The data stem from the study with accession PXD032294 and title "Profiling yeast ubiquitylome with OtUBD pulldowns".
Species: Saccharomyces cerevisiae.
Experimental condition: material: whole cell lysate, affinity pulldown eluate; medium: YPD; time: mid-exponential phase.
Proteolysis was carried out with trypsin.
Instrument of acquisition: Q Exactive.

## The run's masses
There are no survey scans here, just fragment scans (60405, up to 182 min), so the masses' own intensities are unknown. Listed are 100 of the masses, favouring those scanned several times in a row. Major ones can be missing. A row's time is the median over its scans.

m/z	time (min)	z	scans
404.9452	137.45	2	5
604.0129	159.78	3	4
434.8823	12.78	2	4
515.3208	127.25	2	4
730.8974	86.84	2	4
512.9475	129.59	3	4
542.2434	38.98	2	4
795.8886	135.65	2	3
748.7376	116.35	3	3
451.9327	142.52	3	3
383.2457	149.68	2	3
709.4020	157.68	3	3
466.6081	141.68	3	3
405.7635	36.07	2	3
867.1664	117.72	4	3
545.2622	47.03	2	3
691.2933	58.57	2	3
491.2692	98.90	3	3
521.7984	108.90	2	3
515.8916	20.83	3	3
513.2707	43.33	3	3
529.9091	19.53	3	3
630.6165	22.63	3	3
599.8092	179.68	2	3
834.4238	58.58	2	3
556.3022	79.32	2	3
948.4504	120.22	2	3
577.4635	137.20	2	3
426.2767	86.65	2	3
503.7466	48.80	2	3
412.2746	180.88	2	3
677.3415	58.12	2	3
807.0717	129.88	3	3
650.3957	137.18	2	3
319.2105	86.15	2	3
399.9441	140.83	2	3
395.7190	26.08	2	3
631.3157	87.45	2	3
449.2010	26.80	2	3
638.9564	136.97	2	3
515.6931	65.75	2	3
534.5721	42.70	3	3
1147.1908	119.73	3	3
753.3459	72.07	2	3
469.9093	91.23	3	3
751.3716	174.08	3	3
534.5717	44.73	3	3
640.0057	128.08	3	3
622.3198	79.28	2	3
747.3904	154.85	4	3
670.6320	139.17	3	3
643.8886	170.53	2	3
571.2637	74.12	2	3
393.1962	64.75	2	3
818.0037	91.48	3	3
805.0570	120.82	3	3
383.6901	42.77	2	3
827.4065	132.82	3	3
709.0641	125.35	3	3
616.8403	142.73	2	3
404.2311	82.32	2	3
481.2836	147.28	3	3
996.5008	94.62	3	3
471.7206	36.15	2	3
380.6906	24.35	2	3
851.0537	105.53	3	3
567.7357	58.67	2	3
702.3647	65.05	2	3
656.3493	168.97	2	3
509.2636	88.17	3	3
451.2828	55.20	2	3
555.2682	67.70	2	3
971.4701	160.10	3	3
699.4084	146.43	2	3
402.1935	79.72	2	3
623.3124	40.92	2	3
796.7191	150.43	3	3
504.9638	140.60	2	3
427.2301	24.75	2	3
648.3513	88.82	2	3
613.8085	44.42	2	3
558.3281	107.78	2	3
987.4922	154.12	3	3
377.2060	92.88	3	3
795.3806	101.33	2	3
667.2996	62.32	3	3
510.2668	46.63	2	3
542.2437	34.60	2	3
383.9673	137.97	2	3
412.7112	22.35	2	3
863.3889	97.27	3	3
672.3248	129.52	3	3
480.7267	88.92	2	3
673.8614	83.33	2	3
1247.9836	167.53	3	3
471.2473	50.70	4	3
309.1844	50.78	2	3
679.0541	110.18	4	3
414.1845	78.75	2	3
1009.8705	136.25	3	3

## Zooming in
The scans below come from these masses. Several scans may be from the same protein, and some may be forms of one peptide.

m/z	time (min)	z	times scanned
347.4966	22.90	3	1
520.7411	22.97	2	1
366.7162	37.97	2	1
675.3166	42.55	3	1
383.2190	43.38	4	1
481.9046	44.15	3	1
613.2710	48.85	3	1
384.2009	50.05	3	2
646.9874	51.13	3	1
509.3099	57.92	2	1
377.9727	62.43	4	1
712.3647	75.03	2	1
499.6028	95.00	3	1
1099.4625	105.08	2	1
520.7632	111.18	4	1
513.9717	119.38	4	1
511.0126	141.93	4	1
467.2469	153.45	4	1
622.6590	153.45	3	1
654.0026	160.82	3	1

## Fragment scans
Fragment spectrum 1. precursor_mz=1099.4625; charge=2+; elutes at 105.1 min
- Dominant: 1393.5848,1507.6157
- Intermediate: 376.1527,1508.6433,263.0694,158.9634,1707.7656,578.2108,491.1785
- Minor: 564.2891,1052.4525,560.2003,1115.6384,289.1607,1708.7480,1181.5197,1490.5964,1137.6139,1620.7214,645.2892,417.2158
Peptide call: M[Oxidation]DLDSINPDETEEEFQNR (almost certain, 99%)
Protein: 5'-3' exoribonuclease 1 (XRN1, P22147)
Assigned peaks:
289.1607: y2
417.2158: y3
564.2891: y4
1052.4525: y8
1181.5197: y9
1393.5848: y11
1507.6157: y12
1620.7214: y13
1707.7656: y14
263.0694: b2
376.1527: b3
491.1785: b4
578.2108: b5
1490.5964: y12-NH3
560.2003: b5-H2O

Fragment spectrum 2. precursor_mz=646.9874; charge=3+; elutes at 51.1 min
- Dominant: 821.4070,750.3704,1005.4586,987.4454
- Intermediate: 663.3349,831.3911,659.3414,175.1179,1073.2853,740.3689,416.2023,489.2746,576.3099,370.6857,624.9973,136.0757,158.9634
Peptide call: RVSGSTAGDSSIASSSSNLR (highly likely, 90%)
Protein: Trehalose synthase complex regulatory subunit TPS3 (TPS3, P38426)
Assigned peaks:
175.1179: y1
489.2746: y4
576.3099: y5
663.3349: y6
750.3704: y7
821.4070: y8
659.3414: b7
831.3911: b9
416.2023: b9++
1005.4586: b11
987.4454: b11-H2O

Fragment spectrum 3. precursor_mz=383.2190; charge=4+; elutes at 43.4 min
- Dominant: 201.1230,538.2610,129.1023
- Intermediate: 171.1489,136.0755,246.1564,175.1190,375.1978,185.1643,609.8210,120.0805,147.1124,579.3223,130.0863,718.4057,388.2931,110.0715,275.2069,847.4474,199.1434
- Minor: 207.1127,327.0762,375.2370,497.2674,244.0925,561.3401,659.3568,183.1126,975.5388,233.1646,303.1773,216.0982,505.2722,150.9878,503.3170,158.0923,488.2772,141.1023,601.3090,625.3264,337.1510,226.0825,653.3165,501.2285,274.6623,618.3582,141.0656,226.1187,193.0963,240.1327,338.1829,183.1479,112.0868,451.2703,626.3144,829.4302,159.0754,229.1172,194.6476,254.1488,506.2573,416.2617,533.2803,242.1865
Peptide call: IVVNEKESQDLKK (almost certain, 99%)
Protein: 5'-3' exoribonuclease 1 (XRN1, P22147)
Assigned peaks:
147.1124: y1
275.2069: y2
388.2931: y3
194.6476: y3++
503.3170: y4
718.4057: y6
847.4474: y7
975.5388: y8
488.2772: y8++
609.8210: y10++
659.3568: y11++
129.1023: y1-H2O
130.0863: y1-NH3
829.4302: y7-H2O
601.3090: y10-NH3++
505.2722: b9-H2O++
185.1643: a2

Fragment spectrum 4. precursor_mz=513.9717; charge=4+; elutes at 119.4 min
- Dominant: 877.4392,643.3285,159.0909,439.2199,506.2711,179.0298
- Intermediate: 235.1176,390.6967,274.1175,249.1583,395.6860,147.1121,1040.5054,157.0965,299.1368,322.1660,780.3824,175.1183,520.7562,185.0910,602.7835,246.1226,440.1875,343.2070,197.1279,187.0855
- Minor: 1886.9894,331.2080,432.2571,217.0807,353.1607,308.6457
Peptide call: GC[Methylthio]PSWSWYYPHHYAPR (highly likely, 90%)
Protein: 5'-3' exoribonuclease 1 (XRN1, P22147)
Assigned peaks:
175.1183: y1
343.2070: y3
506.2711: y4
643.3285: y5
322.1660: y5++
780.3824: y6
390.6967: y6++
877.4392: y7
439.2199: y7++
1040.5054: y8
520.7562: y8++
179.0298: a2
157.0965: internal PS-CO
185.0910: internal PS
235.1176: internal PH
246.1226: internal SW-CO
274.1175: internal SW
159.0909: immonium W

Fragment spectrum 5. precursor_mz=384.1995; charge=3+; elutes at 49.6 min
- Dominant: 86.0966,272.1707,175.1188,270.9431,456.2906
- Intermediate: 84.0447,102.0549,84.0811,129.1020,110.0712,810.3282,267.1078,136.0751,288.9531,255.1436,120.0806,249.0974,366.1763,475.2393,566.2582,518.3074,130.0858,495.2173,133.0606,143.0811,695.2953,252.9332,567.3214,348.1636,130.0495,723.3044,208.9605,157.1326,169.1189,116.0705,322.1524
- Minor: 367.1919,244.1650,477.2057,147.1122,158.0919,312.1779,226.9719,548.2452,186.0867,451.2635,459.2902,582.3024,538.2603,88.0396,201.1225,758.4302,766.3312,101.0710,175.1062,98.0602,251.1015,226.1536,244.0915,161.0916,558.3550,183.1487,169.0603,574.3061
Peptide call: EHVEAEALPR (almost certain, 99%)
Protein: Arrestin-related trafficking adapter 10 (ART10, P18634)
Assigned peaks:
175.1188: y1
272.1707: y2
456.2906: y4
267.1078: b2
366.1763: b3
495.2173: b4
566.2582: b5
695.2953: b6
766.3312: b7
158.0919: y1-NH3
255.1436: y2-NH3
567.3214: y5-H2O
249.0974: b2-H2O
348.1636: b3-H2O
477.2057: b4-H2O
548.2452: b5-H2O
102.0549: a1
538.2603: a5
84.0447: immonium E-H2O
86.0966: immonium L/I
110.0712: immonium H

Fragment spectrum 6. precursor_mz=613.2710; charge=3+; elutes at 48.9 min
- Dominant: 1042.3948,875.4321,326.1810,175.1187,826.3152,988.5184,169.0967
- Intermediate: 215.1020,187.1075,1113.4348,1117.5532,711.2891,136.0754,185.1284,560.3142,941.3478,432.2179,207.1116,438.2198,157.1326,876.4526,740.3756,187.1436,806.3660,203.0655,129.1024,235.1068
Peptide call: VDC[Methylthio]NNQELSNNKQER isolated at M+1 (almost certain, 98%)
Protein: Trehalose synthase complex regulatory subunit TPS3 (TPS3, P38426)
Assigned peaks:
175.1187: y1
432.2179: y3
560.3142: y4
875.4321: y7
438.2198: y7++
988.5184: y8
1117.5532: y9
215.1020: b2
187.1075: a2

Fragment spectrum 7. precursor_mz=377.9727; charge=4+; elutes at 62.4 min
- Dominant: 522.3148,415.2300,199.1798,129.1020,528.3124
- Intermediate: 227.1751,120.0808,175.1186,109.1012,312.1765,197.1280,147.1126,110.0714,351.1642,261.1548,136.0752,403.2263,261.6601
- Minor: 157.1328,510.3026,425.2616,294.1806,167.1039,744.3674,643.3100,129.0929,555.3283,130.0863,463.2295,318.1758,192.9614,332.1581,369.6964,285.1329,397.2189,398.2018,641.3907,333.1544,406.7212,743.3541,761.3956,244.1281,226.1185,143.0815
Peptide call: IKDKFNQIPLHR (more likely than not, 75%)
Protein: Probable 26S proteasome regulatory subunit p28 (NAS6, P50086), if the peptide is right
Assigned peaks:
175.1186: y1
312.1765: y2
425.2616: y3
522.3148: y4
261.6601: y4++
110.0714: immonium H
120.0808: immonium F

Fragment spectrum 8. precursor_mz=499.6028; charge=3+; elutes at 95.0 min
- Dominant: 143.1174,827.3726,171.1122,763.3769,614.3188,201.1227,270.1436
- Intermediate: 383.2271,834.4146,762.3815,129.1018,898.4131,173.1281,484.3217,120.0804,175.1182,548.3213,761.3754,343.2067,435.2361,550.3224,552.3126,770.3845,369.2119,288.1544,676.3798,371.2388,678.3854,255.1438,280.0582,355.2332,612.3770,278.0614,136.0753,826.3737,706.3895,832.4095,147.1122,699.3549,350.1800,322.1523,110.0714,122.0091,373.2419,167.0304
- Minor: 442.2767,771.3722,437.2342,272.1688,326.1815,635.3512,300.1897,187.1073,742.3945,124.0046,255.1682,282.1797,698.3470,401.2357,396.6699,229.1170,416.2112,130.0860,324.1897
Peptide call: KIFYM[Oxidation]AIDGVAPR (almost certain, 99%)
Protein: 5'-3' exoribonuclease 1 (XRN1, P22147)
Assigned peaks:
175.1182: y1
272.1688: y2
343.2067: y3
442.2767: y4
614.3188: y6
552.3126: b4
699.3549: b5
350.1800: b5++
770.3845: b6
255.1438: y2-NH3
326.1815: y3-NH3
371.2388: b3-H2O
635.3512: b5-CH4SO
706.3895: b6-CH4SO
742.3945: a6
120.0804: immonium F
136.0753: immonium Y

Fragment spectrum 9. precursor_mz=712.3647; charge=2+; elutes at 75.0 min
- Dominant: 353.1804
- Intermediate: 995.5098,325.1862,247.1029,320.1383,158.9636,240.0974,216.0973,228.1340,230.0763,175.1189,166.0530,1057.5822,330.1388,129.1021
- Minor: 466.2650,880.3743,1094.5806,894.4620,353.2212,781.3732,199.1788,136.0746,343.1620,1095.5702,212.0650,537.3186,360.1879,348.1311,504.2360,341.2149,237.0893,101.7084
Peptide call: TNNVTLEDFSKR (almost certain, 99%)
Protein: 5'-3' exoribonuclease 1 (XRN1, P22147)
Assigned peaks:
175.1189: y1
537.3186: y4
781.3732: y6
894.4620: y7
995.5098: y8
1094.5806: y9
216.0973: b2
330.1388: b3

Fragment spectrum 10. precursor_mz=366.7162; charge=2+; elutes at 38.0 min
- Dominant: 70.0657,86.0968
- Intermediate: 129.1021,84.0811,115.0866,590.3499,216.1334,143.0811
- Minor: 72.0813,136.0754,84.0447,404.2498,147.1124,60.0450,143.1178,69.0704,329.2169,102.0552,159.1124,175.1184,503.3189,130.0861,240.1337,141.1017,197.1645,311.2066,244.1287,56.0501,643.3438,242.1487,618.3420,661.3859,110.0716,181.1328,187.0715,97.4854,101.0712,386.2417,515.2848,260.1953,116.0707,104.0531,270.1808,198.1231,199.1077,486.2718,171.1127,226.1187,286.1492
Peptide call: AASVGSLK (almost certain, 99%)
Protein: Probable 26S proteasome regulatory subunit p28 (NAS6, P50086)
Assigned peaks:
147.1124: y1
260.1953: y2
404.2498: y4
503.3189: y5
590.3499: y6
661.3859: y7
143.0811: b2
129.1021: y1-H2O
130.0861: y1-NH3
329.2169: y3-H2O
386.2417: y4-H2O
115.0866: a2
226.1187: internal SVG-H2O
244.1287: internal SVG
60.0450: immonium S
72.0813: immonium V
84.0811: immonium K-NH3
86.0968: immonium L/I

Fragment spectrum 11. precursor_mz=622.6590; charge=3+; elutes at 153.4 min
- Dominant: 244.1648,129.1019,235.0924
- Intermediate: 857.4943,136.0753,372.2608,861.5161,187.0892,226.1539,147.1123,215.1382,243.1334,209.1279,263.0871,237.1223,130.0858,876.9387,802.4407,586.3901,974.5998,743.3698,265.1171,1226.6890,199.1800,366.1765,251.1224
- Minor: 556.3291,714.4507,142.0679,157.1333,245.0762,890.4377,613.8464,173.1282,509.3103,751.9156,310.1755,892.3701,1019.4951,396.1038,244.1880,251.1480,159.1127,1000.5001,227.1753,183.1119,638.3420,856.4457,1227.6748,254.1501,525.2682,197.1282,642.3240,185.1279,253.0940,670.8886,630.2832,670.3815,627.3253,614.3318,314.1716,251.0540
Peptide call: IC[Methylthio]TYIDHLFQTIKPK (almost certain, 99%)
Protein: 5'-3' exoribonuclease 1 (XRN1, P22147)
Assigned peaks:
147.1123: y1
244.1648: y2
372.2608: y3
586.3901: y5
714.4507: y6
861.5161: y7
974.5998: y8
556.3291: y9++
1226.6890: y10
613.8464: y10++
670.3815: y11++
751.9156: y12++
802.4407: y13++
876.9387: y14++
263.0871: b2
892.3701: b7
129.1019: y1-H2O
130.0858: y1-NH3
226.1539: y2-H2O
245.0762: b2-H2O
235.0924: a2
197.1282: internal TI-H2O
215.1382: internal TI
237.1223: internal TY-CO
251.1480: internal HL
253.0940: internal DH
265.1171: internal TY
366.1765: internal IDH
136.0753: immonium Y
670.8886: y11++ isotope

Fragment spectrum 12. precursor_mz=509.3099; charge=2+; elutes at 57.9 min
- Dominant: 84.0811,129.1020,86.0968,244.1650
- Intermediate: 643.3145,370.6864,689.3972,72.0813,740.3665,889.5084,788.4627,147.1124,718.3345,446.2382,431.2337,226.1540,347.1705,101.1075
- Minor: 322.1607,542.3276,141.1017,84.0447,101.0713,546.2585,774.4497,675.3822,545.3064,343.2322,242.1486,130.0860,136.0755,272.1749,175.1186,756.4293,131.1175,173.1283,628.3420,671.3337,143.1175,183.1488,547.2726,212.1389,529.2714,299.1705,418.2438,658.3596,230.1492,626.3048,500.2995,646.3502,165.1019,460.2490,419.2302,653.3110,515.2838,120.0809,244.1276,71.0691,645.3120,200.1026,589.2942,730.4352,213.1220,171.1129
Peptide call: KTVFAQVPK (almost certain, 99%)
Protein: Reticulon-like protein 1 (RTN1, Q04947)
Assigned peaks:
147.1124: y1
244.1650: y2
343.2322: y3
542.3276: y5
689.3972: y6
788.4627: y7
889.5084: y8
230.1492: b2
675.3822: b6
774.4497: b7
129.1020: y1-H2O
130.0860: y1-NH3
226.1540: y2-H2O
212.1389: b2-H2O
213.1220: b2-NH3
658.3596: b6-NH3
101.1075: a1
500.2995: precursor-H2O++
299.1705: internal AQV
347.1705: internal FAQ
419.2302: internal TVFA
446.2382: internal VFAQ
72.0813: immonium V
84.0447: immonium Q-NH3
84.0811: immonium K-NH3
101.0713: immonium Q
120.0809: immonium F

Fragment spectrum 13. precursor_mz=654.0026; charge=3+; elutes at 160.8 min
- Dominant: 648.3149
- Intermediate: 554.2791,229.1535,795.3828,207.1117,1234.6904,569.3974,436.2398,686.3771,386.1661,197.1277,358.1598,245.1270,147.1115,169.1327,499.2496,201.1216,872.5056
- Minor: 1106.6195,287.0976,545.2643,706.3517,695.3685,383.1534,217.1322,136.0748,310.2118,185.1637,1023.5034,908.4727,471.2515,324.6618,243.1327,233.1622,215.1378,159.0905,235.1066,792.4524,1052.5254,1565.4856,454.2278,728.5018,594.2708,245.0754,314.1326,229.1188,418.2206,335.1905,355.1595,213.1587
Peptide call: VGNDIPVLEDLFPDTSTK (almost certain, 99%)
Protein: 5'-3' exoribonuclease 1 (XRN1, P22147)
Assigned peaks:
147.1115: y1
335.1905: y3
436.2398: y4
648.3149: y6
324.6618: y6++
795.3828: y7
908.4727: y8
1023.5034: y9
386.1661: b4
499.2496: b5
695.3685: b7
1052.5254: b10
471.2515: a5
287.0976: internal GND
310.2118: internal IPV
314.1326: internal PDT
358.1598: internal LED
554.2791: internal PVLED

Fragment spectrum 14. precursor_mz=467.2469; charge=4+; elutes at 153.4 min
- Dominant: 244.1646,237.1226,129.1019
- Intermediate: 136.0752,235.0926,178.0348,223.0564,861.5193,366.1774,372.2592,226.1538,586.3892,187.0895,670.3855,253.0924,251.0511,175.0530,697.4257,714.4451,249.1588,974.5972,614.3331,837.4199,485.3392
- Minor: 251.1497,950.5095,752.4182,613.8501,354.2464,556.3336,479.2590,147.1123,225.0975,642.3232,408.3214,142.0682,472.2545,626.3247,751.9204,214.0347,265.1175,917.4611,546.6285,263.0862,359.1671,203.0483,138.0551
The same neutral mass as scan 11, at another charge and at about the same time. Shared peaks include that scan's y5, y6, y7, y8, y9++, y10++, y11++ and y12++.
Peptide call: IC[Methylthio]TYIDHLFQTIKPK (almost certain, 99%)
Protein: 5'-3' exoribonuclease 1 (XRN1, P22147)
Assigned peaks:
147.1123: y1
244.1646: y2
372.2592: y3
485.3392: y4
586.3892: y5
714.4451: y6
861.5193: y7
974.5972: y8
556.3336: y9++
613.8501: y10++
670.3855: y11++
751.9204: y12++
263.0862: b2
129.1019: y1-H2O
226.1538: y2-H2O
354.2464: y3-H2O
697.4257: y6-NH3
235.0926: a2
223.0564: internal C[Methylthio]T-CO
225.0975: internal DH-CO
237.1226: internal TY-CO
251.0511: internal C[Methylthio]T
251.1497: internal HL
253.0924: internal DH
265.1175: internal TY
366.1774: internal IDH
479.2590: internal IDHL
136.0752: immonium Y
752.4182: y12++ isotope

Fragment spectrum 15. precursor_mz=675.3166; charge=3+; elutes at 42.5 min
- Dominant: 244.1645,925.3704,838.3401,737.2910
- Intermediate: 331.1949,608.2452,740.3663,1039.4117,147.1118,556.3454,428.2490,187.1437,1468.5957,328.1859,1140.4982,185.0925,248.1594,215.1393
Peptide call: KGEIKPSSGTNSTEC[Methylthio]QSPK (almost certain, 99%)
Protein: 5'-3' exoribonuclease 1 (XRN1, P22147)
Assigned peaks:
147.1118: y1
244.1645: y2
331.1949: y3
608.2452: y5
737.2910: y6
838.3401: y7
925.3704: y8
1039.4117: y9
1468.5957: y14
428.2490: b4
556.3454: b5
185.0925: internal PS

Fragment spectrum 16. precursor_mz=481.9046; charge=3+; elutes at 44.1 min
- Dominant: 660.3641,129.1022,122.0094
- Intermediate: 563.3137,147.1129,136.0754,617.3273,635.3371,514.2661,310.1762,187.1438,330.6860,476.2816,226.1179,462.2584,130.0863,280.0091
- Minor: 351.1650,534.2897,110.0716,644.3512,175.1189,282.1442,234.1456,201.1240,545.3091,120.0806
Peptide call: KLYETC[Methylthio]PSSNKK (almost certain, 99%)
Protein: Uncharacterized membrane protein YNL320W (YNL320W, P42840)
Assigned peaks:
147.1129: y1
476.2816: y4
563.3137: y5
660.3641: y6
330.6860: y6++
534.2897: b4
635.3371: b5
129.1022: y1-H2O
130.0863: y1-NH3
617.3273: b5-H2O
136.0754: immonium Y

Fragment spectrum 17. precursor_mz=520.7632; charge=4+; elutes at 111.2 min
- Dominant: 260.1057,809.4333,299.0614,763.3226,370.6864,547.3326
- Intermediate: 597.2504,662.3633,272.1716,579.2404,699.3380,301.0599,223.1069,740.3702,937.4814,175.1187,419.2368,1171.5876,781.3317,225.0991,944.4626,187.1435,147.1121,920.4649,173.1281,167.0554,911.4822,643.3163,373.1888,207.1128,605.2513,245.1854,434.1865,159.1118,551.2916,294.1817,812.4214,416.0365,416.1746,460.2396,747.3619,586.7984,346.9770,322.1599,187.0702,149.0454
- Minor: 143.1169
Peptide call: VKPGSYNYSFQFDKFPR (almost certain, 99%)
Protein: Arrestin-related trafficking adapter 10 (ART10, P18634)
Assigned peaks:
175.1187: y1
272.1716: y2
419.2368: y3
547.3326: y4
662.3633: y5
809.4333: y6
937.4814: y7
1171.5876: y9
920.4649: y7-NH3
460.2396: y7-H2O++
944.4626: b16-H2O++

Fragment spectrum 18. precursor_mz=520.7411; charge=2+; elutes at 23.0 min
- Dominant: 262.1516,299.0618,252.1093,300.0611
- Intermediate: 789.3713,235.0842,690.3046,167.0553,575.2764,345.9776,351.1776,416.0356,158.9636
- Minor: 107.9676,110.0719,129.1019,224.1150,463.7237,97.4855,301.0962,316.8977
Peptide call: NHVDTPDSR (almost certain, 99%)
Protein: Uncharacterized membrane protein YNL320W (YNL320W, P42840)
Assigned peaks:
262.1516: y2
575.2764: y5
690.3046: y6
789.3713: y7
463.7237: y8++
252.1093: b2
351.1776: b3
235.0842: b2-NH3
224.1150: a2
110.0719: immonium H

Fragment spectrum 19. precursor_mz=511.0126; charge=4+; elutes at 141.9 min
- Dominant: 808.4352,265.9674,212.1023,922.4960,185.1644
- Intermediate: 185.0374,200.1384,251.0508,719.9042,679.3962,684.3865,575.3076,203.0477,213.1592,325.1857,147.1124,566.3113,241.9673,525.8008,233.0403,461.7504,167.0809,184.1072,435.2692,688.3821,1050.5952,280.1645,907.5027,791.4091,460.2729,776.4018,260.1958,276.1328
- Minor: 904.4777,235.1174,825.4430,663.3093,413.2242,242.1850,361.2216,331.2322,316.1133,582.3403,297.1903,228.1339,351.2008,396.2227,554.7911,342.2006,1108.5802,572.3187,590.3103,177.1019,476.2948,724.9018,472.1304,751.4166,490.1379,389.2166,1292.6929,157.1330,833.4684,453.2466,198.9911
Peptide call: EC[Methylthio]PNIAGFIKPHIDEALK (almost certain, 99%)
Protein: Reticulon-like protein 1 (RTN1, Q04947)
Assigned peaks:
147.1124: y1
260.1958: y2
331.2322: y3
460.2729: y4
575.3076: y5
688.3821: y6
825.4430: y7
413.2242: y7++
922.4960: y8
461.7504: y8++
1050.5952: y9
525.8008: y9++
582.3403: y10++
684.3865: y12++
719.9042: y13++
833.4684: y15++
490.1379: b4
242.1850: y2-H2O
904.4777: y8-H2O
472.1304: b4-H2O
251.0508: a2
276.1328: internal AGF
316.1133: internal DEA
325.1857: internal PNI
389.2166: internal IAGF
396.2227: internal PNIA
453.2466: internal PNIAG
476.2948: internal IKPH
663.3093: internal PHIDEA

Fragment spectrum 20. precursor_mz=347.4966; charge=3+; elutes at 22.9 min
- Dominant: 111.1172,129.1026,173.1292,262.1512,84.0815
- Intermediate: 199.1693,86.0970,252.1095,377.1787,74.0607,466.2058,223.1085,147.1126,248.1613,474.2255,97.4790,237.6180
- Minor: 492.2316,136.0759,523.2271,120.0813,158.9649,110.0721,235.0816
Peptide call: NHVDTPDSR (almost certain, 99%)
Protein: Uncharacterized membrane protein YNL320W (YNL320W, P42840)
Assigned peaks:
262.1512: y2
377.1787: y3
237.6180: y4++
252.1095: b2
466.2058: b4
235.0816: b2-NH3
74.0607: immonium T
110.0721: immonium H

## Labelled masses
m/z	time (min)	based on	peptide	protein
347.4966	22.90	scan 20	NHVDTPDSR	YNL320W
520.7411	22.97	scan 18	NHVDTPDSR	YNL320W
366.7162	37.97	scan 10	AASVGSLK	NAS6
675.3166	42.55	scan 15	KGEIKPSSGTNSTEC[Methylthio]QSPK	XRN1
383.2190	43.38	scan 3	IVVNEKESQDLKK	XRN1
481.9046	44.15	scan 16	KLYETC[Methylthio]PSSNKK	YNL320W
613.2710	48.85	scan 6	VDC[Methylthio]NNQELSNNKQER isolated at M+1	TPS3
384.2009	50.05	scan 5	EHVEAEALPR	ART10
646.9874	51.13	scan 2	RVSGSTAGDSSIASSSSNLR	TPS3
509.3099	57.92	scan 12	KTVFAQVPK	RTN1
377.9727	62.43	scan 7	IKDKFNQIPLHR (uncertain)	NAS6, if the peptide is right
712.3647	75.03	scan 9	TNNVTLEDFSKR	XRN1
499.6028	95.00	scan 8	KIFYM[Oxidation]AIDGVAPR	XRN1
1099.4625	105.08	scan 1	M[Oxidation]DLDSINPDETEEEFQNR	XRN1
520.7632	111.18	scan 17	VKPGSYNYSFQFDKFPR	ART10
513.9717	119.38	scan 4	GC[Methylthio]PSWSWYYPHHYAPR	XRN1
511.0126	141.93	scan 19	EC[Methylthio]PNIAGFIKPHIDEALK	RTN1
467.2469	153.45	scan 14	IC[Methylthio]TYIDHLFQTIKPK	XRN1
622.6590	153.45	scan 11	IC[Methylthio]TYIDHLFQTIKPK	XRN1
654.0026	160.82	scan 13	VGNDIPVLEDLFPDTSTK	XRN1

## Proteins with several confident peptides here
- Scans 1, 3, 4, 8, 9, 11, 13, 14 and 15: 8 peptides of 5'-3' exoribonuclease 1 (XRN1, P22147). These scans cover residues 64-91, 457-474, 551-566, 777-788, 1068-1085, 1460-1472 and 1494-1512 of its 1528 residues.
- Scans 2 and 6: 2 peptides of Trehalose synthase complex regulatory subunit TPS3 (TPS3, P38426). These scans cover residues 36-50 and 233-252 of its 1054 residues.
- Scans 5 and 17: 2 peptides of Arrestin-related trafficking adapter 10 (ART10, P18634). These scans cover residues 105-121 and 497-506 of its 518 residues.
- Scans 12 and 19: 2 peptides of Reticulon-like protein 1 (RTN1, Q04947). These scans cover residues 89-106 and 117-125 of its 295 residues.
- Scans 16, 18 and 20: 2 peptides of Uncharacterized membrane protein YNL320W (YNL320W, P42840). These scans cover residues 42-50 and 241-252 of its 284 residues.